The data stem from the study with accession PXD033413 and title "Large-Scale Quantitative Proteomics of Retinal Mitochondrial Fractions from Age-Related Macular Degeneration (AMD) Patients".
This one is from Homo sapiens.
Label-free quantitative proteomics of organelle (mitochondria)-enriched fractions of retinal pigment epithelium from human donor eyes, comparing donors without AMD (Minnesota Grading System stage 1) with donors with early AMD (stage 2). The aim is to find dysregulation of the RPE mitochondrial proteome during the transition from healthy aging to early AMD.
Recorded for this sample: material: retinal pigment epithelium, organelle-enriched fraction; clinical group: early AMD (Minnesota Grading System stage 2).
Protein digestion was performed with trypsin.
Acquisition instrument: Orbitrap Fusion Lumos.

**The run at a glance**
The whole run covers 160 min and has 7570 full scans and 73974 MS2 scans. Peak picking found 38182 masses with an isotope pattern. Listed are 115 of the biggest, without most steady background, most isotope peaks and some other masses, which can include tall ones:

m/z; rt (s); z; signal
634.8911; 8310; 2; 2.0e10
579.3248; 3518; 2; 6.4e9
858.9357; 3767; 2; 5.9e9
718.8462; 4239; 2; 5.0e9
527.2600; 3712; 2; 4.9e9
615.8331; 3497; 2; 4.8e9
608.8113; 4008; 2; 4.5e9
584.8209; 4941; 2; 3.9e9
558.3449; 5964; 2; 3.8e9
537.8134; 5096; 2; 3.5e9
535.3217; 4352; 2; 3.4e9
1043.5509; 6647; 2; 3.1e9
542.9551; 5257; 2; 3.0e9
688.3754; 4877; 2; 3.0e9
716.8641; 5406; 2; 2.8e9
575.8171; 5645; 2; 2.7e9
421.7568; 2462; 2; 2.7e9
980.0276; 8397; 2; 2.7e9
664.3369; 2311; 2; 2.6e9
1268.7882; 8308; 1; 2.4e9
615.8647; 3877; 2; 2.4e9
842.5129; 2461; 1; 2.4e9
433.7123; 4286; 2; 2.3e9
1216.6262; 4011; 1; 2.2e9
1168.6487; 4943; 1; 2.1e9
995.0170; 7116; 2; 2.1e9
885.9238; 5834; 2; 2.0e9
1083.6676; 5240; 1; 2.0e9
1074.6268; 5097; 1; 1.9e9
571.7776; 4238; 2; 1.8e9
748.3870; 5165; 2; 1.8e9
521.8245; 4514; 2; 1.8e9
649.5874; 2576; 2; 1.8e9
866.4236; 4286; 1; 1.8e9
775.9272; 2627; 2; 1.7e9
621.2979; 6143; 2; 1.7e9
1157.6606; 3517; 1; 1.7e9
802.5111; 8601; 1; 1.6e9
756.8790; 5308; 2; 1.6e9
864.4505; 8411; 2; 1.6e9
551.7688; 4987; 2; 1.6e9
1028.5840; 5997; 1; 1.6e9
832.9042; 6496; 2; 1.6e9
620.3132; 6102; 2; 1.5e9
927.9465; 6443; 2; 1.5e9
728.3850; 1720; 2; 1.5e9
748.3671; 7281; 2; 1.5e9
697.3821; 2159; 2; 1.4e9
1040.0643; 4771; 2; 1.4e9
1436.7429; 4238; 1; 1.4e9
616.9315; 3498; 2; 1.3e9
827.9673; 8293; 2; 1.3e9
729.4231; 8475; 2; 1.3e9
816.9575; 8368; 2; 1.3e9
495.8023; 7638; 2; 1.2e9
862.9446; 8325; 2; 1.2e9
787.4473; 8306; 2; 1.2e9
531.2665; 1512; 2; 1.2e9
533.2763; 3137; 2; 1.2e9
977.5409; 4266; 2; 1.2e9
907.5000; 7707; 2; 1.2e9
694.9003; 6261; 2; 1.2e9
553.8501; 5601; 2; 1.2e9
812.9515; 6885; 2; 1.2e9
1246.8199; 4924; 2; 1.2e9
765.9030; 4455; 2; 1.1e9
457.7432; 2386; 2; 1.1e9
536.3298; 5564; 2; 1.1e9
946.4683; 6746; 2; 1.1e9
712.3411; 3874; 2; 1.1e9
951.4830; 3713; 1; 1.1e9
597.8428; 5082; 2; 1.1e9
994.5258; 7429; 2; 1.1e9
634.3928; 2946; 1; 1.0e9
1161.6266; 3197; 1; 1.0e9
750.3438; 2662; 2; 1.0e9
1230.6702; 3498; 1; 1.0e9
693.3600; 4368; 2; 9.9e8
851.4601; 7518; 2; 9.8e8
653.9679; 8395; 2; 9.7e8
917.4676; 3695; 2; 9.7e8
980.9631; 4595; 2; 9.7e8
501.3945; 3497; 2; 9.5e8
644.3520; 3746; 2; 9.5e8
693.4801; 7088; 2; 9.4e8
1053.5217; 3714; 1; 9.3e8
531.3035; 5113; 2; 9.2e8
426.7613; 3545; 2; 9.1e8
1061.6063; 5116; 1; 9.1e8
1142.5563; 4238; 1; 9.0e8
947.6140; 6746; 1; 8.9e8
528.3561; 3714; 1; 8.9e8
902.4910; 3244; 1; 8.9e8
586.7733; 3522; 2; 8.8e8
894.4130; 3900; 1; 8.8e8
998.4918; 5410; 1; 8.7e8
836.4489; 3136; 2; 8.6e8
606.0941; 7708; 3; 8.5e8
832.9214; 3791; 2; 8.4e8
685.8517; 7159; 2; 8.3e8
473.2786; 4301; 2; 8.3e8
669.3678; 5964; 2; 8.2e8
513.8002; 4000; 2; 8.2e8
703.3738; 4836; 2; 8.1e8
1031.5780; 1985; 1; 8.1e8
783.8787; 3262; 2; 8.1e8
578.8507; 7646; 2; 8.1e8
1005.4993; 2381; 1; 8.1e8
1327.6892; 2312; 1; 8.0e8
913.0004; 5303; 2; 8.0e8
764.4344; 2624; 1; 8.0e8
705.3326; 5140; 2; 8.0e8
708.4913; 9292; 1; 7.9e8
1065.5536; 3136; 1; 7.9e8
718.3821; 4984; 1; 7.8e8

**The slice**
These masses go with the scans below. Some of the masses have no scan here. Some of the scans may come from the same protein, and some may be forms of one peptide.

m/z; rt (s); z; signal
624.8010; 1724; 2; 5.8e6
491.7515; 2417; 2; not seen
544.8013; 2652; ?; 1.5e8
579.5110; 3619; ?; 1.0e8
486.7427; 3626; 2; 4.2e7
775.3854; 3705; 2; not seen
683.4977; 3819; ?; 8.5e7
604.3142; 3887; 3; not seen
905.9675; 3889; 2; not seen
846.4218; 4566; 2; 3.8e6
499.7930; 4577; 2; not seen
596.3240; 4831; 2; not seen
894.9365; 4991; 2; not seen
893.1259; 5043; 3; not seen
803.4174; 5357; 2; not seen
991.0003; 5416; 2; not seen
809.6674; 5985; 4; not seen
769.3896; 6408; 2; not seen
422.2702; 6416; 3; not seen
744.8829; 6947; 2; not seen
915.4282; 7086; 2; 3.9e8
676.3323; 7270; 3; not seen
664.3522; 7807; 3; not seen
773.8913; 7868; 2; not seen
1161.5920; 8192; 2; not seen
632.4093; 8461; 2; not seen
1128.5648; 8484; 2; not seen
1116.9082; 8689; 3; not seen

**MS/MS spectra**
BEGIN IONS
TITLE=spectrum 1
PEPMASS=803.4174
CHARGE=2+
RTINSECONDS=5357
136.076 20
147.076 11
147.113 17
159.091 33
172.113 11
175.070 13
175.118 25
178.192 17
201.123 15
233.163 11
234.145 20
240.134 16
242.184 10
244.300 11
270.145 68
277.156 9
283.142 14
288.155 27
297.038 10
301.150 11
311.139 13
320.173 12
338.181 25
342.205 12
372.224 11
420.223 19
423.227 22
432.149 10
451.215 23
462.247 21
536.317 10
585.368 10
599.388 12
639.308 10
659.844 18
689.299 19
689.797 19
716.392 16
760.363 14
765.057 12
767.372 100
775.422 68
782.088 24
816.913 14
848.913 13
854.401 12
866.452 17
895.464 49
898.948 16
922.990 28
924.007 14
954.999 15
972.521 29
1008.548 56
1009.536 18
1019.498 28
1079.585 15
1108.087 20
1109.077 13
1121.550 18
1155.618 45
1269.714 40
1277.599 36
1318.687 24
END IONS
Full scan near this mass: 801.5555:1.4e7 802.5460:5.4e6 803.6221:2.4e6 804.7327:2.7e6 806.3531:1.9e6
Peaks accounted for: 136.076 [imm(Y)], 147.076 [a2], 147.113 [y1], 159.091 [imm(W)], 175.070 [b2], 201.123 [internal-SL], 234.145 [y2], 242.184 [internal-LK], 270.145 [b3-18], 277.156 [internal-LY], 283.142 [internal-YF-28], 288.155 [b3], 311.139 [internal-YF], 420.223 [y3], 423.227 [a4], 451.215 [b4], 659.844 [y10(2+)], 716.392 [y11(2+)], 767.372 [y6], 895.464 [y7], 1008.548 [y8], 1155.618 [y9], 1318.687 [y10]
Potential peptides:
1. SSLYFLKPSYWSK, probability 0.99
Protein: Cholesterol transporter ABCA5 (ABCA5, Q8WWZ7)

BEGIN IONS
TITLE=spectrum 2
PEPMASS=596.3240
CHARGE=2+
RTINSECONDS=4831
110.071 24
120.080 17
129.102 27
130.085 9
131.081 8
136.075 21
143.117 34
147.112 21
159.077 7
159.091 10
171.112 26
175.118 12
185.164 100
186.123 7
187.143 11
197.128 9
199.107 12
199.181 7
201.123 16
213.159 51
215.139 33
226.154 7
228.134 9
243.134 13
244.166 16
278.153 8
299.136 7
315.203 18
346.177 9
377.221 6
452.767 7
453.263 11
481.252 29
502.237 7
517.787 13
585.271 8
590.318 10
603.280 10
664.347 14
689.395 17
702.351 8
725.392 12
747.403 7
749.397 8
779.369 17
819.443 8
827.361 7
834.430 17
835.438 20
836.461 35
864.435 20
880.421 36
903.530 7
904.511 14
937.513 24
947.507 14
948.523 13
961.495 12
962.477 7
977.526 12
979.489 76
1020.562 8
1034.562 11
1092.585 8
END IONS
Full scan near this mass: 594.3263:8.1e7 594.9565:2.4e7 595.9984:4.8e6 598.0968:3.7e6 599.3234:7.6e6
Peaks accounted for: 129.102 [y1-18], 130.085 [y1-17], 147.112 [y1], 159.091 [imm(W)], 185.164 [a2], 213.159 [b2], 278.153 [y2], 377.221 [y3], 664.347 [y5], 779.369 [y6], 880.421 [y7], 979.489 [y8], 1092.585 [y9]
Potential peptides:
1. VIVTDTWVMK, probability 0.99
Protein: E3 ubiquitin-protein ligase TM129 (TMEM129, A0AVI4)

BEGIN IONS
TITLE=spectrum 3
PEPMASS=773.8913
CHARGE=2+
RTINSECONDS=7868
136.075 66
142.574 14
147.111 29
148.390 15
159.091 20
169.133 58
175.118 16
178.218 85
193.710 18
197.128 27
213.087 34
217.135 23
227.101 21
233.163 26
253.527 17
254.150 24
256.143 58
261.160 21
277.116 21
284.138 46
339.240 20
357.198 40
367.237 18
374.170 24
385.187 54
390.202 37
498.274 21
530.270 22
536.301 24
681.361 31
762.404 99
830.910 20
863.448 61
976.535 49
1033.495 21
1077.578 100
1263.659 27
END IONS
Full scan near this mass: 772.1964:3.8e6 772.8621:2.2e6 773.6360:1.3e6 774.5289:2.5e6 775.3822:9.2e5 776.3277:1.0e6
Peaks accounted for: 147.111 [y1], 159.091 [imm(W)], 374.170 [internal-PEF], 385.187 [internal-PWT], 390.202 [internal-EFL], 536.301 [y4], 762.404 [y6], 863.448 [y7], 976.535 [y8], 1077.578 [y9], 1263.659 [y10]
Potential peptides:
1. DAPWTLTPEFLEK, probability 0.99
Protein: Choline-phosphate cytidylyltransferase B (PCYT1B, Q9Y5K3)

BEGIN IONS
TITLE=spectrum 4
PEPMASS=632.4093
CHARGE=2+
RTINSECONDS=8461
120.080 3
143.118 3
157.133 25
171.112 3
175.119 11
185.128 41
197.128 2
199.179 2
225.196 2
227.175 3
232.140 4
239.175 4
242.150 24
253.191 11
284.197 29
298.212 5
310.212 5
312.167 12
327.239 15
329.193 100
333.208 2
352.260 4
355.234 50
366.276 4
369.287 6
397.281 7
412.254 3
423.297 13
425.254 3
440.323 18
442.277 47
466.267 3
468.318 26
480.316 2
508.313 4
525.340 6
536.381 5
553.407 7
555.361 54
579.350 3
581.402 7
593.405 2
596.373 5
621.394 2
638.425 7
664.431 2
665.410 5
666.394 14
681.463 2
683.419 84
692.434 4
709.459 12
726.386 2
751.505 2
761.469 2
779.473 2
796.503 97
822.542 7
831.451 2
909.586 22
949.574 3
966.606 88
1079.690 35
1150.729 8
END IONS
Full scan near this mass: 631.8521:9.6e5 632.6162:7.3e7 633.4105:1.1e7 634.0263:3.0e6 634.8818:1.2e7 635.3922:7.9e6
Peaks accounted for: 143.118 [internal-LG-28], 157.133 [a2], 171.112 [internal-LG], 175.119 [y1], 185.128 [b2], 199.179 [internal-LL-28], 227.175 [internal-LL], 232.140 [y2], 242.150 [internal-LQ], 284.197 [internal-LGL], 298.212 [b3], 312.167 [y3-17], 327.239 [a4], 329.193 [y3], 355.234 [b4], 397.281 [internal-LGLL], 412.254 [internal-GLLQ], 425.254 [y4-17], 440.323 [a5], 442.277 [y4], 468.318 [b5], 553.407 [a6], 555.361 [y5], 581.402 [b6], 666.394 [y6-17], 681.463 [a7], 683.419 [y6], 692.434 [b7-17], 709.459 [b7], 779.473 [y7-17], 796.503 [y7], 822.542 [b8], 909.586 [y8], 949.574 [y9-17], 966.606 [y9], 1079.690 [y10], 1150.729 [y11]
Potential peptides:
1. LALGLLQLLPGR, probability 0.99
Protein: G-protein coupled receptor 143 (GPR143, P51810)

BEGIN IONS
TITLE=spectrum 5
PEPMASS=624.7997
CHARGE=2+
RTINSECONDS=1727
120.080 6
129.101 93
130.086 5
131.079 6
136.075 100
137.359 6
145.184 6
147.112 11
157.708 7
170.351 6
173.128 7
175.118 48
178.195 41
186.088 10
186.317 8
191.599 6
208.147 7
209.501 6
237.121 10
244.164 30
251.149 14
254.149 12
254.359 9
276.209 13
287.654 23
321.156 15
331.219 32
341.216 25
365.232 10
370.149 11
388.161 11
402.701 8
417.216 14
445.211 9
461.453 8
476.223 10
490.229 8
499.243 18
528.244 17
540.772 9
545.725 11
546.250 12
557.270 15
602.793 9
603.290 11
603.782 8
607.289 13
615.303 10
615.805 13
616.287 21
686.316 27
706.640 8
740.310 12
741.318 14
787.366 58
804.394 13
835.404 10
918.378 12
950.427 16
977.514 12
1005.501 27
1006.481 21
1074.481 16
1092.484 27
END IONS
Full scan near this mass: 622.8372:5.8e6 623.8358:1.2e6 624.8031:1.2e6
Peaks accounted for: 136.075 [imm(Y)], 175.118 [y1], 254.149 [a3], 331.219 [y2], 402.701 [y6(2+)], 445.211 [b4], 528.244 [b5-18], 540.772 [y8(2+)], 546.250 [b5], 557.270 [y4-17], 615.805 [parent-18(2+)], 616.287 [parent-17(2+)], 686.316 [y5-17], 787.366 [y6-17], 804.394 [y6], 918.378 [b8], 950.427 [y7-17], 1074.481 [b9]
Potential peptides:
1. (pyro)-QGIYTENERR, probability 0.98
Protein: G-protein coupled receptor 143 (GPR143, P51810)

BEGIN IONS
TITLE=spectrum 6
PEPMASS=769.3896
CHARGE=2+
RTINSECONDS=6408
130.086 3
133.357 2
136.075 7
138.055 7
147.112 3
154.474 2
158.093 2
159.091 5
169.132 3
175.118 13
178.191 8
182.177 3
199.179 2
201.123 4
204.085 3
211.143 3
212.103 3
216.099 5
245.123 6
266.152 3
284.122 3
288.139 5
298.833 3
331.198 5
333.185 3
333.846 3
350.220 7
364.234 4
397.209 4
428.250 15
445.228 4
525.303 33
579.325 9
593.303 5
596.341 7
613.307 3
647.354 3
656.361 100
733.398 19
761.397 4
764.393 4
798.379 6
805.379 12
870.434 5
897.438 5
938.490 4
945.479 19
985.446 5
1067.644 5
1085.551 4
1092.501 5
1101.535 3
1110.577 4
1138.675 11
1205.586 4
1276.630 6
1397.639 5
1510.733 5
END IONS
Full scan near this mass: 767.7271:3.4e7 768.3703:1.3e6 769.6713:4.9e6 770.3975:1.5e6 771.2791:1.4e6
Peaks accounted for: 158.093 [y1-17], 159.091 [imm(W)], 175.118 [y1], 211.143 [internal-PL], 245.123 [y2-17], 333.185 [y3], 579.325 [internal-PLRPD], 593.303 [b5], 647.354 [y11-18(2+)], 656.361 [y11(2+)], 733.398 [y6], 805.379 [b7], 945.479 [y8], 1092.501 [b9], 1205.586 [b10], 1276.630 [b11]
Potential peptides:
1. (pyro)-QDPLRPDTWLASR, probability 0.99
Protein: E3 ubiquitin-protein ligase TM129 (TMEM129, A0AVI4)

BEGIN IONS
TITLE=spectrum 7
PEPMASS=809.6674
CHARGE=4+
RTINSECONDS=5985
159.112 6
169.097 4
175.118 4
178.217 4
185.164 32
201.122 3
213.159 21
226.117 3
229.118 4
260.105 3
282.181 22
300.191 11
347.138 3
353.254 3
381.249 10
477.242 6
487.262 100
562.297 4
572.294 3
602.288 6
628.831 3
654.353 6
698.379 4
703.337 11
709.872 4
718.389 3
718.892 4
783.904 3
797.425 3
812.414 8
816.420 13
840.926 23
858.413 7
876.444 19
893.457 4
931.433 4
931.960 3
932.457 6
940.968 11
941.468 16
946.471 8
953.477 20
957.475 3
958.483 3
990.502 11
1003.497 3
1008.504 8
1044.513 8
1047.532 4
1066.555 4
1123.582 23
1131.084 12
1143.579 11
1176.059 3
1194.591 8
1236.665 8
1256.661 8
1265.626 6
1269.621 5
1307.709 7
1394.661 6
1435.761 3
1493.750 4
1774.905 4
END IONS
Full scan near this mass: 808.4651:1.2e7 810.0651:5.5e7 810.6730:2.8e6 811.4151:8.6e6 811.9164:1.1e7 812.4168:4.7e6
Peaks accounted for: 169.097 [internal-PA], 175.118 [y1], 185.164 [a2], 201.122 [internal-LS], 213.159 [b2], 229.118 [internal-VE], 260.105 [internal-VC(cam)], 282.181 [b3-18], 300.191 [b3], 347.138 [internal-SVC(cam)], 381.249 [b4-18], 477.242 [y8(2+)], 487.262 [y4], 562.297 [y10(2+)], 572.294 [b11(2+)], 602.288 [y5], 628.831 [b12(2+)], 654.353 [y12(2+)], 703.337 [y6], 709.872 [y13-17(2+)], 718.389 [y13(2+)], 718.892 [y13(2+) M+1], 783.904 [y14(2+)], 812.414 [y15(2+)], 816.420 [y7], 840.926 [y16(2+)], 876.444 [y17(2+)], 931.960 [y18-18(2+)], 932.457 [y18-17(2+)], 940.968 [y18(2+)], 941.468 [y18(2+) M+1], 946.471 [y27(3+)], 953.477 [y8], 957.475 [b9-18], 958.483 [b9-18 M+1], 990.502 [y19(2+)], 1008.504 [y29(3+)], 1066.555 [y9], 1123.582 [y10], 1131.084 [y22(2+)], 1143.579 [b11], 1236.665 [y11], 1256.661 [b12], 1307.709 [y12], 1435.761 [y13]
Potential peptides:
1. VLSVC(cam)SSNKPAIVEAGGMQALGLHLTDPSQR, probability 0.99
Protein: Catenin beta-1 (CTNNB1, P35222)

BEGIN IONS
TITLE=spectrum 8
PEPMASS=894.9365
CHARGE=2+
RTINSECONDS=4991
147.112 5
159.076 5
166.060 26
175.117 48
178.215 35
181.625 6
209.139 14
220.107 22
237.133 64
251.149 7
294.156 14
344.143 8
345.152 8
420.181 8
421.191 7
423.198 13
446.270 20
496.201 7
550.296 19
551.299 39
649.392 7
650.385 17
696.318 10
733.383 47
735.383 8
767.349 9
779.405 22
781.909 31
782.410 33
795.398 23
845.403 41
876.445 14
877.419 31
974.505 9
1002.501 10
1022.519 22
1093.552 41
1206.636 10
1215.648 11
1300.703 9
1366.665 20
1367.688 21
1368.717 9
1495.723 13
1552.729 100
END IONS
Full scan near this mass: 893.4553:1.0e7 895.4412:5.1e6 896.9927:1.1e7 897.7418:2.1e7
Peaks accounted for: 159.076 [internal-TG], 175.117 [y1], 209.139 [a2], 237.133 [b2], 294.156 [b3], 423.198 [b4], 446.270 [y4], 696.318 [b6], 767.349 [b7], 795.398 [y7], 845.403 [y15(2+)], 1022.519 [y9], 1093.552 [y10], 1206.636 [y11], 1366.665 [y12], 1495.723 [y13], 1552.729 [y14]
Potential peptides:
1. VHGEC(cam)IANLSFDITGR, probability 0.99
Protein: Transducin beta-like protein 2 (TBL2, Q9Y4P3)

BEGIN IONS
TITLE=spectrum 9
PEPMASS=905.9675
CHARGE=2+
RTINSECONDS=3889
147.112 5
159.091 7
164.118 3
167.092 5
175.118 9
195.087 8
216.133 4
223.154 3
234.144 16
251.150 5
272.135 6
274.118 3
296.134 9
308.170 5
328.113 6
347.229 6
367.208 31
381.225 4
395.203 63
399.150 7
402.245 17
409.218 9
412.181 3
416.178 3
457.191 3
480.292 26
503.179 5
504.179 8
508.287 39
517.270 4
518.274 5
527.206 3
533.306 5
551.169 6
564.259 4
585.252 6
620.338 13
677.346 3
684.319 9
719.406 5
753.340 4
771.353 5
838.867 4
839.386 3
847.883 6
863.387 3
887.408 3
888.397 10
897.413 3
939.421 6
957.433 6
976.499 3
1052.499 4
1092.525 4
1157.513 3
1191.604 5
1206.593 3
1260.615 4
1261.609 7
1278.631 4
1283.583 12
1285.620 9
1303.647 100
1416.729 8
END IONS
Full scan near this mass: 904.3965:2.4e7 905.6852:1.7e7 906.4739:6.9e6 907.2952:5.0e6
Peaks accounted for: 147.112 [y1], 159.091 [imm(W)], 167.092 [internal-GH-28], 195.087 [internal-GH], 216.133 [y2-18], 223.154 [internal-HI-28], 234.144 [y2], 251.150 [internal-HI], 274.118 [internal-SW], 296.134 [internal-TGH], 308.170 [internal-GHI], 347.229 [y3], 367.208 [a4], 395.203 [b4], 409.218 [internal-TGHI], 457.191 [internal-PTEE], 480.292 [a5], 508.287 [b5], 533.306 [y4], 585.252 [internal-PTEEQ], 620.338 [y5], 684.319 [internal-PTEEQV], 719.406 [y6], 976.499 [y8], 1092.525 [b10], 1191.604 [b11], 1206.593 [y10], 1260.615 [b12-18], 1261.609 [b12-17], 1278.631 [b12], 1303.647 [y11], 1416.729 [y12]
Potential peptides:
1. VTGHIPTEEQVSWLSK, probability 0.99
Protein: Citrate synthase, mitochondrial (CS, O75390)

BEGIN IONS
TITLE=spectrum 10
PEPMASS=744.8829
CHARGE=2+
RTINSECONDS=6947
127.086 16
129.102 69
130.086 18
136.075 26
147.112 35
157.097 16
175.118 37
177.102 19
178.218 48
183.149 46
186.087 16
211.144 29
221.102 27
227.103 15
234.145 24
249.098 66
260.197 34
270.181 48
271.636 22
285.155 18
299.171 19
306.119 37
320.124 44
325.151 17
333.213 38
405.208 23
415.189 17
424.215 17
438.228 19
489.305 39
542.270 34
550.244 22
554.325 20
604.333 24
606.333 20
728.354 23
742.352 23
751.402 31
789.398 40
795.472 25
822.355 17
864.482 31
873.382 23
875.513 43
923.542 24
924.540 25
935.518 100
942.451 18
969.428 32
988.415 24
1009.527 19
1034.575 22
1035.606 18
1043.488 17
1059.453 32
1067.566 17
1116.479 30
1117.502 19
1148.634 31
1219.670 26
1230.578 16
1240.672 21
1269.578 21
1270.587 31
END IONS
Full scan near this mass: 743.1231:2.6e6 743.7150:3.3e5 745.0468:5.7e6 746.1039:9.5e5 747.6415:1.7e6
Peaks accounted for: 129.102 [y1-18], 130.086 [y1-17], 136.075 [imm(Y)], 147.112 [y1], 186.087 [internal-GAG], 221.102 [a2], 249.098 [b2], 260.197 [y2], 306.119 [b3], 550.244 [b11-17(2+)], 795.472 [y7], 822.355 [b9], 923.542 [y9], 924.540 [y9 M+1], 969.428 [b10], 1116.479 [b11], 1240.672 [y12]
Potential peptides:
1. (pyro)-QHGPYGAGAFFILK, probability 0.99
Protein: Distal membrane-arm assembly complex protein 2 (DMAC2, Q9NW81)
Likely interfering peptide: GVIANVALFDGVVSK, 2+, precursor 744.92. Ions: 157.097 [b2], 234.145 [y2], 270.181 [b3], 333.213 [y3], 489.305 [y5], 604.333 [y6], 751.402 [y7], 864.482 [y8], 935.518 [y9], 1148.634 [y11], 1219.670 [y12]

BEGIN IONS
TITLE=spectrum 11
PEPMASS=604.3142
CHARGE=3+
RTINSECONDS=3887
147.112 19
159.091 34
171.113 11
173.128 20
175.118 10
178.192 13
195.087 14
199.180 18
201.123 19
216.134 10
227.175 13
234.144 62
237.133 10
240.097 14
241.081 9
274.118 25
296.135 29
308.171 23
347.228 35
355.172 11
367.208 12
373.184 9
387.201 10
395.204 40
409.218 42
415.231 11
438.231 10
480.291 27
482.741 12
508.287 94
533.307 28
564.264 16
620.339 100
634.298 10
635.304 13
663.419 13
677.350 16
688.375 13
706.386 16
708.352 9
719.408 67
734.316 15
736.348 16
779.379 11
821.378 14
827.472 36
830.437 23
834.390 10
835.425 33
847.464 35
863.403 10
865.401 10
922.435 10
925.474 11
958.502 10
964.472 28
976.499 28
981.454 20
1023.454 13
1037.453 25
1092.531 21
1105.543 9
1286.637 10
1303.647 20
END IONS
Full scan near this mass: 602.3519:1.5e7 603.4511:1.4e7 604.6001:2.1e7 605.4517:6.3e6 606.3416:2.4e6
The same neutral mass as scan 9, at another charge and at about the same time. Shared peaks include scan 9's y1, y2, y3, y4, y5, y6, y8 and y11.
Peaks accounted for: 147.112 [y1], 159.091 [imm(W)], 173.128 [a2], 195.087 [internal-GH], 201.123 [b2], 216.134 [y2-18], 234.144 [y2], 274.118 [internal-SW], 296.135 [internal-TGH], 308.171 [internal-GHI], 347.228 [y3], 367.208 [a4], 373.184 [internal-VSW], 387.201 [internal-SWL], 395.204 [b4], 409.218 [internal-TGHI], 415.231 [y7-18(2+)], 480.291 [a5], 482.741 [b9(2+)], 508.287 [b5], 533.307 [y4], 620.339 [y5], 688.375 [b7-18], 706.386 [b7], 719.408 [y6], 830.437 [y7-17], 835.425 [b8], 847.464 [y7], 958.502 [y8-18], 964.472 [b9], 976.499 [y8], 1092.531 [b10], 1105.543 [y9], 1303.647 [y11]
Potential peptides:
1. VTGHIPTEEQVSWLSK, probability 0.99
Protein: Citrate synthase, mitochondrial (CS, O75390)

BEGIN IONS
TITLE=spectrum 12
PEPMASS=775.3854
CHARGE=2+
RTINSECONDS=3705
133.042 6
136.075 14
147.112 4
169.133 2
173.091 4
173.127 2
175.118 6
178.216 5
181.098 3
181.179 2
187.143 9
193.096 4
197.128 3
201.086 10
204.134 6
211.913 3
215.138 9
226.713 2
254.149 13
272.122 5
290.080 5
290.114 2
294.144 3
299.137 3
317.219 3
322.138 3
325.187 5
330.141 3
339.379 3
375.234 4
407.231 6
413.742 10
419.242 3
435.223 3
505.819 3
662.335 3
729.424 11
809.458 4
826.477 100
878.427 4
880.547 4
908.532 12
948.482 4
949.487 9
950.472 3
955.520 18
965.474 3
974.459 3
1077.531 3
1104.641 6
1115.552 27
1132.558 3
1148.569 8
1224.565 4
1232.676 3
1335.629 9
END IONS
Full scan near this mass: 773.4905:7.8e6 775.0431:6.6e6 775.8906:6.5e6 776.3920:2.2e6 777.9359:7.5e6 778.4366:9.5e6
Peaks accounted for: 133.042 [imm(C(cam))], 136.075 [imm(Y)], 175.118 [y1], 187.143 [a2], 197.128 [b2-18], 215.138 [b2], 254.149 [b3-18], 290.080 [internal-C(cam)E], 322.138 [internal-TGY], 375.234 [y3], 407.231 [a4], 413.742 [y8(2+)], 435.223 [b4], 729.424 [y7], 809.458 [y8-17], 826.477 [y8], 955.520 [y9], 1115.552 [y10], 1335.629 [y12]
Potential peptides:
1. LTGYC(cam)EPPTGVSLR, probability 0.99
Protein: Cytochrome c1, heme protein, mitochondrial (CYC1, P08574)

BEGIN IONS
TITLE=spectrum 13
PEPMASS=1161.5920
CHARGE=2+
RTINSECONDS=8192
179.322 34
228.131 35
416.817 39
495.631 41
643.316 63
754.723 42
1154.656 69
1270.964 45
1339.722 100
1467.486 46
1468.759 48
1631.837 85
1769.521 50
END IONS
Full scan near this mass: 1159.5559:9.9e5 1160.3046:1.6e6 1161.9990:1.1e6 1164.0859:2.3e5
Peaks accounted for: 228.131 [b2], 643.316 [y7], 1154.656 [y12], 1339.722 [y14], 1468.759 [y15], 1631.837 [y16]
Potential peptides:
1. NLSFDIYEGQITALLGHSGTGK as its M+1 isotope, probability 0.90
Protein: Cholesterol transporter ABCA5 (ABCA5, Q8WWZ7)

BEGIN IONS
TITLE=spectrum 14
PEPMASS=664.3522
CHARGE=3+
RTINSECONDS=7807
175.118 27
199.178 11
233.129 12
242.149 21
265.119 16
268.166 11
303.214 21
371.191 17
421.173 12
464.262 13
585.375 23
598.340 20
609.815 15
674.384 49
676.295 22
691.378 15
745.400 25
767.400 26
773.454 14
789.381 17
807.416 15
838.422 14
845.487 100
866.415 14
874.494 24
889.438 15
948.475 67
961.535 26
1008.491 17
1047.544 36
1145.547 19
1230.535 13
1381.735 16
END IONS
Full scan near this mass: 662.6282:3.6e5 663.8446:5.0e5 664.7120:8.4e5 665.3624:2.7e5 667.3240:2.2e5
Peaks accounted for: 175.118 [y1], 609.815 [b11(2+)], 674.384 [y6], 676.295 [b6], 773.454 [y7], 789.381 [b7], 874.494 [y8], 961.535 [y9]
Potential peptides:
1. KMDDSVLQLSTVASELVR, probability 0.90
Protein: Sorting nexin-33 (SNX33, Q8WV41)

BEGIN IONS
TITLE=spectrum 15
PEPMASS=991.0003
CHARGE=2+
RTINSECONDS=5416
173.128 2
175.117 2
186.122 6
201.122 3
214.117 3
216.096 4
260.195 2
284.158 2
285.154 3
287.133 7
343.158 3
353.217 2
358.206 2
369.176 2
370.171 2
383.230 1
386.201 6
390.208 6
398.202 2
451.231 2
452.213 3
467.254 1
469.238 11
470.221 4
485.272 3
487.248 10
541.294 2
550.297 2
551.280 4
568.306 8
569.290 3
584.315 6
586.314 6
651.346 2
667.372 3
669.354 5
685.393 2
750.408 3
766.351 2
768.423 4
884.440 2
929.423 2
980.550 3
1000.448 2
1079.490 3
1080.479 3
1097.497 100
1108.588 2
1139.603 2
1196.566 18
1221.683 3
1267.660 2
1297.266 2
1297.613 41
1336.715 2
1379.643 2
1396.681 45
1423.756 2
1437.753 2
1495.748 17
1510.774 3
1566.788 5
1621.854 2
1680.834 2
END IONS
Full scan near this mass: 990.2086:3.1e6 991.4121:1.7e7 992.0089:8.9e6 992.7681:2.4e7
Peaks accounted for: 186.122 [a2], 214.117 [b2], 260.195 [y2], 343.158 [b3], 884.440 [y15(2+)], 980.550 [y8], 1221.683 [y10], 1336.715 [y11], 1510.774 [y13]
Potential peptides:
1. NVEQSSDLQDQLNHLLK, probability 0.90
Protein: BLOC-1-related complex subunit 7 (BORCS7, Q96B45)

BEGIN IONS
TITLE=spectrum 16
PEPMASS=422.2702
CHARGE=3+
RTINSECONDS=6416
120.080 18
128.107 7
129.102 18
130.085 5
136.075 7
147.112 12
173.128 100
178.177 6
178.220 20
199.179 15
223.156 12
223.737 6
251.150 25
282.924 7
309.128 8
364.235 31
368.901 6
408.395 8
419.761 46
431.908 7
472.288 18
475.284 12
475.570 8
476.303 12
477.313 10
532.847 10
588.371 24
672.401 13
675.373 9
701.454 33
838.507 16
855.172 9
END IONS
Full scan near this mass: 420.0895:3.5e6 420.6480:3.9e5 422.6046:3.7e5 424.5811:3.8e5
Peaks accounted for: 129.102 [y1-18], 130.085 [y1-17], 147.112 [y1], 173.128 [a2], 223.156 [internal-LH-28], 251.150 [internal-LH], 364.235 [internal-ILH], 419.761 [y7(2+)], 475.284 [y4], 476.303 [y8(2+)], 532.847 [y9(2+)], 588.371 [y5], 701.454 [y6], 838.507 [y7]
Potential peptides:
1. SIILHLISQLK, probability 0.99
Protein: Oxysterol-binding protein-related protein 10 (OSBPL10, Q9BXB5)

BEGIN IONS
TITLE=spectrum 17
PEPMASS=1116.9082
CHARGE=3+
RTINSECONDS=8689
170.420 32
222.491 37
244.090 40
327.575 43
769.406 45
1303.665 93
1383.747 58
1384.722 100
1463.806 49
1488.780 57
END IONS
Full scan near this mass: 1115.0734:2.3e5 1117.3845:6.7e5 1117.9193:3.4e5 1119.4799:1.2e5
Peaks accounted for: 244.090 [b3], 1303.665 [y11], 1383.747 [y24(2+)], 1488.780 [y26(2+)]
Potential peptides:
1. GGEEPLPEGLFWLLVTGHIPTEEQVSWLSK, probability 0.60
2. anything else, probability 0.40
Protein: Citrate synthase, mitochondrial (CS, O75390), if the peptide is right

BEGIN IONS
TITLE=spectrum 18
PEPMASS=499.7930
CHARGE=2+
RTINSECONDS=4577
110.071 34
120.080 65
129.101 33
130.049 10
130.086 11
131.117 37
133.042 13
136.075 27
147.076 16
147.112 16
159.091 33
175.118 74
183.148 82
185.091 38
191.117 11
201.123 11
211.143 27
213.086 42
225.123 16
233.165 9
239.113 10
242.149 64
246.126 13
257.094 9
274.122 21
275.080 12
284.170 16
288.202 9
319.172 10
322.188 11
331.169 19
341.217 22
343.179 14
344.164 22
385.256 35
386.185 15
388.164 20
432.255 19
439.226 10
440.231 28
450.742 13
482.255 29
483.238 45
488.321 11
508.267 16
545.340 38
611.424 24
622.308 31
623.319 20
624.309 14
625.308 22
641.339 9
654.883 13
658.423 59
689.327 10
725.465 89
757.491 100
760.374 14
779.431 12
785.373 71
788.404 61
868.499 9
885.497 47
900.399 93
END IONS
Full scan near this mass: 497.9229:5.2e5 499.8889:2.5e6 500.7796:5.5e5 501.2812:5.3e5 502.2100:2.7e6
Peaks accounted for: 133.042 [imm(C(cam))], 175.118 [y1], 246.126 [a2], 274.122 [b2], 288.202 [y2], 341.217 [internal-NLL], 385.256 [y3], 388.164 [b3], 483.238 [b4-18], 611.424 [y5], 725.465 [y6], 885.497 [y7]
Potential peptides:
1. IC(cam)NLLPIR, probability 0.99
Protein: 1-acylglycerol-3-phosphate O-acyltransferase PNPLA3 (PNPLA3, Q9NST1)

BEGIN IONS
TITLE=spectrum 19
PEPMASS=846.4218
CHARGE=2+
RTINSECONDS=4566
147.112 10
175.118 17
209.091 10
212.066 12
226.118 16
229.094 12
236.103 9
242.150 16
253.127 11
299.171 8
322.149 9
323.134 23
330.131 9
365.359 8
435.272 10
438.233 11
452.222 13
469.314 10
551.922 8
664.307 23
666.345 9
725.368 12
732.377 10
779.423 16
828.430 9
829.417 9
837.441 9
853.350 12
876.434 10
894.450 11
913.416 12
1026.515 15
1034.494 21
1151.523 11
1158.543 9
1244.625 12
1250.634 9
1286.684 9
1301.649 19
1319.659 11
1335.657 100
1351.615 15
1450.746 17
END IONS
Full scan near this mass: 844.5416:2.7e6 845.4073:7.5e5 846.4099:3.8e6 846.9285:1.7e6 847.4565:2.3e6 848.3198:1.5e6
Peaks accounted for: 147.112 [y1], 212.066 [b2-17], 229.094 [b2], 438.233 [y3], 666.345 [y5], 732.377 [y12(2+)], 779.423 [y6], 876.434 [y7-18], 894.450 [y7], 913.416 [b8], 1026.515 [b9], 1335.657 [y11]
Potential peptides:
1. NNKPNMVDLLDQYK, probability 0.99
Protein: Receptor-type tyrosine-protein phosphatase mu (PTPRM, P28827)

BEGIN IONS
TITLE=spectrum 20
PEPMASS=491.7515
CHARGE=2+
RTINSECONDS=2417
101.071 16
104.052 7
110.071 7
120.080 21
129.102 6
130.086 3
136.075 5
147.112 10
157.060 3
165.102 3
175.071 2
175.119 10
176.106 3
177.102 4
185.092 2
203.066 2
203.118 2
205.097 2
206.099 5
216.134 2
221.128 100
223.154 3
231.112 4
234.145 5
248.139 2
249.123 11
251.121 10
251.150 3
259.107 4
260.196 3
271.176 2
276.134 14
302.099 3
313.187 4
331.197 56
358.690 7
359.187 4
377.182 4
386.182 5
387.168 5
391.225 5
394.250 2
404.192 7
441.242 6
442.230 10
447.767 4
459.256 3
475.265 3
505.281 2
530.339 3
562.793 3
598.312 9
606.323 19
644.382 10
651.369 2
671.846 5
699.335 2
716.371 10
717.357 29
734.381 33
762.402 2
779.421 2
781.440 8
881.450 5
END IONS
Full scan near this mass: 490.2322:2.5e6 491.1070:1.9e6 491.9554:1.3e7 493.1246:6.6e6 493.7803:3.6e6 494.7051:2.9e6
Peaks accounted for: 101.071 [imm(Q)], 120.080 [imm(F)], 129.102 [y1-18], 130.086 [y1-17], 147.112 [y1], 185.092 [internal-PS], 216.134 [y2-18], 221.128 [a2], 231.112 [b2-18], 234.145 [y2], 248.139 [internal-FQ-28], 249.123 [b2], 276.134 [internal-FQ], 313.187 [y3-18], 331.197 [y3], 358.690 [y6-18(2+)], 377.182 [b3], 404.192 [internal-QFQ], 441.242 [y4-18], 442.230 [y4-17], 459.256 [y4], 606.323 [y5], 716.371 [y6-18], 717.357 [y6-17], 734.381 [y6], 881.450 [y7]
Potential peptides:
1. TFQFQPSK, probability 0.99
Protein: Scavenger receptor class B member 1 (SCARB1, Q8WTV0)

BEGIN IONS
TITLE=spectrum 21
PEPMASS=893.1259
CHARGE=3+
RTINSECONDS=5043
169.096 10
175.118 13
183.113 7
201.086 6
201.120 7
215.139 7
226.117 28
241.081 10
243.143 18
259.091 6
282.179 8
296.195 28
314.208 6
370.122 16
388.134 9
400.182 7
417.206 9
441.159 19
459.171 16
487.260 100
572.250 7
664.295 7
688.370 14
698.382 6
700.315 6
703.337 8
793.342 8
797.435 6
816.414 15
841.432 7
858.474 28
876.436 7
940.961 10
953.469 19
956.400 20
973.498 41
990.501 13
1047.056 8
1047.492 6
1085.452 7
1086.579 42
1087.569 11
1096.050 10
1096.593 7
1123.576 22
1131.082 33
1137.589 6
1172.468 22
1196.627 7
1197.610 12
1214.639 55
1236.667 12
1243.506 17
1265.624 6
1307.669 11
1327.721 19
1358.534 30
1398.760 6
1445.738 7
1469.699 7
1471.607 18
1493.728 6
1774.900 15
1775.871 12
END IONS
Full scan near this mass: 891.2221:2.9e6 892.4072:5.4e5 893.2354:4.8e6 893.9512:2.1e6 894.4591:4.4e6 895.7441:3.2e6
Against scan 7, this peptide measures about 558.28 Da lighter. Recurring here: that scan's y7, y8, y10, y11, y17(2+), y18(2+), y19(2+) and y22(2+). Shifted by that mass: that scan's b12 to 698.382 (b7 here).
Peaks accounted for: 175.118 [y1], 282.179 [internal-PAI], 400.182 [b4-17], 417.206 [b4], 487.260 [y4], 698.382 [b7], 703.337 [y6], 797.435 [b8], 816.414 [y7], 876.436 [y17(2+)], 940.961 [y18(2+)], 953.469 [y8], 990.501 [y19(2+)], 1047.056 [y20(2+)], 1087.569 [b22-17(2+)], 1096.050 [b22(2+)], 1123.576 [y10], 1131.082 [y22(2+)], 1236.667 [y11]
Potential peptides:
1. SSNKPAIVEAGGMQALGLHLTDPSQR, probability 0.90
Protein: Catenin beta-1 (CTNNB1, P35222)

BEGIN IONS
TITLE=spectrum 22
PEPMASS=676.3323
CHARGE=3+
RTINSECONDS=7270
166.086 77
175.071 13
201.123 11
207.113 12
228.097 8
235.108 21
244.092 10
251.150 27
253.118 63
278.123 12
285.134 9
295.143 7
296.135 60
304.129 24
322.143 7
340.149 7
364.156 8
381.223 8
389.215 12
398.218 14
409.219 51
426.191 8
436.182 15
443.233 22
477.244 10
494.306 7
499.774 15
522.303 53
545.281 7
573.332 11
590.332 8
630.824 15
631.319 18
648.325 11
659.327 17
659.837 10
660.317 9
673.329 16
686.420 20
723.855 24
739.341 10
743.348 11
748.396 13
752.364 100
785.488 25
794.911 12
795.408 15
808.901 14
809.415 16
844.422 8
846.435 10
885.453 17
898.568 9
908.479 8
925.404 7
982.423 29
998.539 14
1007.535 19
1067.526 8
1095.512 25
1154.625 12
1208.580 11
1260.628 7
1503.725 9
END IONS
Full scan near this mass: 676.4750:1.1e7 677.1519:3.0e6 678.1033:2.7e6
Peaks accounted for: 166.086 [y1], 175.071 [internal-SS], 235.108 [y2-18], 244.092 [internal-GEG], 251.150 [internal-HL], 253.118 [y2], 278.123 [b3-18], 296.135 [b3], 322.143 [y3-18], 340.149 [y3], 381.223 [a4], 398.218 [internal-HIF], 409.219 [b4], 443.233 [b8(2+)], 477.244 [internal-LPEH], 494.306 [a5], 499.774 [b9(2+)], 522.303 [b5], 630.824 [b11(2+)], 631.319 [b11(2+) M+1], 659.327 [b12(2+)], 723.855 [b13(2+)], 739.341 [internal-PEHIFD], 748.396 [b7], 752.364 [b14(2+)], 808.901 [b15(2+)], 844.422 [b16(2+)], 885.453 [b8], 998.539 [b9], 1260.628 [b11], 1503.725 [b14]
Potential peptides:
1. SAHLLPEHIFDGEGLASSF, probability 0.99
Protein: Integrin alpha-6 (ITGA6, P23229)

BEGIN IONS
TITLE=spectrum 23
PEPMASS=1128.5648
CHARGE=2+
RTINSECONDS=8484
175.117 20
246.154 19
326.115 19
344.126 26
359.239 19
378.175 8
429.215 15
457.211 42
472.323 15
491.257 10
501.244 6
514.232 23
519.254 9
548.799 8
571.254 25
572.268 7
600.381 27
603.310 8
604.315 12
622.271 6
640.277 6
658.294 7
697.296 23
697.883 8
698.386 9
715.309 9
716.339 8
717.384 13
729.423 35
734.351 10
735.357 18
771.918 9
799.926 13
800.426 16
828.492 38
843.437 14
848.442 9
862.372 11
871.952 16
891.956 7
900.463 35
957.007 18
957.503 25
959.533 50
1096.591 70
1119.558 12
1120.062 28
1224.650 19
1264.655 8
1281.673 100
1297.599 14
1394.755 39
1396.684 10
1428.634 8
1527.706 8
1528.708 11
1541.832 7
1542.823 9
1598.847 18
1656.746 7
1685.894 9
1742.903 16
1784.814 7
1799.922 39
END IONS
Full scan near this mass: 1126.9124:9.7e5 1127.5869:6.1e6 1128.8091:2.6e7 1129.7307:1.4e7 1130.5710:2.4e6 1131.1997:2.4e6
Peaks accounted for: 175.117 [y1], 246.154 [y2], 326.115 [b3-18], 344.126 [b3], 359.239 [y3], 429.215 [a4], 457.211 [b4], 472.323 [y4], 514.232 [b5], 571.254 [b6], 600.381 [y5], 604.315 [y10-17(2+)], 640.277 [b7-18], 697.296 [b8-18], 697.883 [y12(2+)], 698.386 [y12(2+) M+1], 715.309 [b8], 729.423 [y6], 799.926 [y14(2+)], 800.426 [y14(2+) M+1], 828.492 [y7], 843.437 [y15(2+)], 862.372 [b9], 871.952 [y16(2+)], 891.956 [y17-17(2+)], 900.463 [y17(2+)], 957.007 [y18(2+)], 957.503 [y18(2+) M+1], 959.533 [y8], 1096.591 [y9], 1119.558 [parent-18(2+)], 1120.062 [parent-17(2+)], 1224.650 [y10], 1264.655 [y11-17], 1281.673 [y11], 1297.599 [b13], 1394.755 [y12], 1428.634 [b14], 1527.706 [b15], 1528.708 [b15 M+1], 1541.832 [y13], 1542.823 [y13 M+1], 1598.847 [y14], 1656.746 [b16], 1742.903 [y16], 1784.814 [b17], 1799.922 [y17]
Potential peptides:
1. C(pyrocam)TVIGGSGFLGQHMVEQLLAR, probability 0.70
2. anything else, probability 0.30
Protein: Sterol-4-alpha-carboxylate 3-dehydrogenase, decarboxylating (NSDHL, Q15738), if the peptide is right

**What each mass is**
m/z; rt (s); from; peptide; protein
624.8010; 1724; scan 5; (pyro)-QGIYTENERR; GPR143
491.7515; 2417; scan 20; TFQFQPSK; SCARB1
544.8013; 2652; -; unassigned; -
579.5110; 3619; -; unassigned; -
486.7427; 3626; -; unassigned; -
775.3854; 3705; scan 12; LTGYC(cam)EPPTGVSLR; CYC1
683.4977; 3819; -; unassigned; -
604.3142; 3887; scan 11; VTGHIPTEEQVSWLSK; CS
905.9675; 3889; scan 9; VTGHIPTEEQVSWLSK; CS
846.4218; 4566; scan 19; NNKPNMVDLLDQYK; PTPRM
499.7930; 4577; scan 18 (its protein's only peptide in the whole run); IC(cam)NLLPIR; PNPLA3 (rests on one peptide)
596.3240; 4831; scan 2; VIVTDTWVMK; TMEM129
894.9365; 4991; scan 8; VHGEC(cam)IANLSFDITGR; TBL2
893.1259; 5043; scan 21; SSNKPAIVEAGGMQALGLHLTDPSQR; CTNNB1
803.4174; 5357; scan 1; SSLYFLKPSYWSK; ABCA5
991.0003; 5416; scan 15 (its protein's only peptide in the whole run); NVEQSSDLQDQLNHLLK; BORCS7 (rests on one peptide)
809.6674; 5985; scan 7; VLSVC(cam)SSNKPAIVEAGGMQALGLHLTDPSQR; CTNNB1
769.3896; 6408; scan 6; (pyro)-QDPLRPDTWLASR; TMEM129
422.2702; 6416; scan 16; SIILHLISQLK; OSBPL10
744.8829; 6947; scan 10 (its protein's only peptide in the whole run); (pyro)-QHGPYGAGAFFILK; DMAC2 (rests on one peptide)
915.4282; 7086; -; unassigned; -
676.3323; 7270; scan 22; SAHLLPEHIFDGEGLASSF; ITGA6
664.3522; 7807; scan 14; KMDDSVLQLSTVASELVR; SNX33
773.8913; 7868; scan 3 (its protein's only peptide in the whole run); DAPWTLTPEFLEK; PCYT1B (rests on one peptide)
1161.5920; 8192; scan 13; NLSFDIYEGQITALLGHSGTGK as its M+1 isotope; ABCA5
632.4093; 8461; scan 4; LALGLLQLLPGR; GPR143
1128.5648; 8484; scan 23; C(pyrocam)TVIGGSGFLGQHMVEQLLAR (uncertain); NSDHL, if the peptide is right
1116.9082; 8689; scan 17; GGEEPLPEGLFWLLVTGHIPTEEQVSWLSK (uncertain); CS, if the peptide is right

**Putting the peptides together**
- Scans 1 and 13: 2 peptides of Cholesterol transporter ABCA5 (ABCA5, Q8WWZ7). These scans cover residues 430-442 and 499-520 of its 1642 residues.
- Scans 2 and 6: 2 peptides of E3 ubiquitin-protein ligase TM129 (TMEM129, A0AVI4). These scans cover residues 164-173 and 331-343 of its 362 residues.
- Scans 4 and 5: 2 peptides of G-protein coupled receptor 143 (GPR143, P51810). These scans cover residues 41-52 and 228-237 of its 404 residues.
- Scans 7 and 21: 2 peptides of Catenin beta-1 (CTNNB1, P35222). These scans cover residues 346-376 of its 781 residues.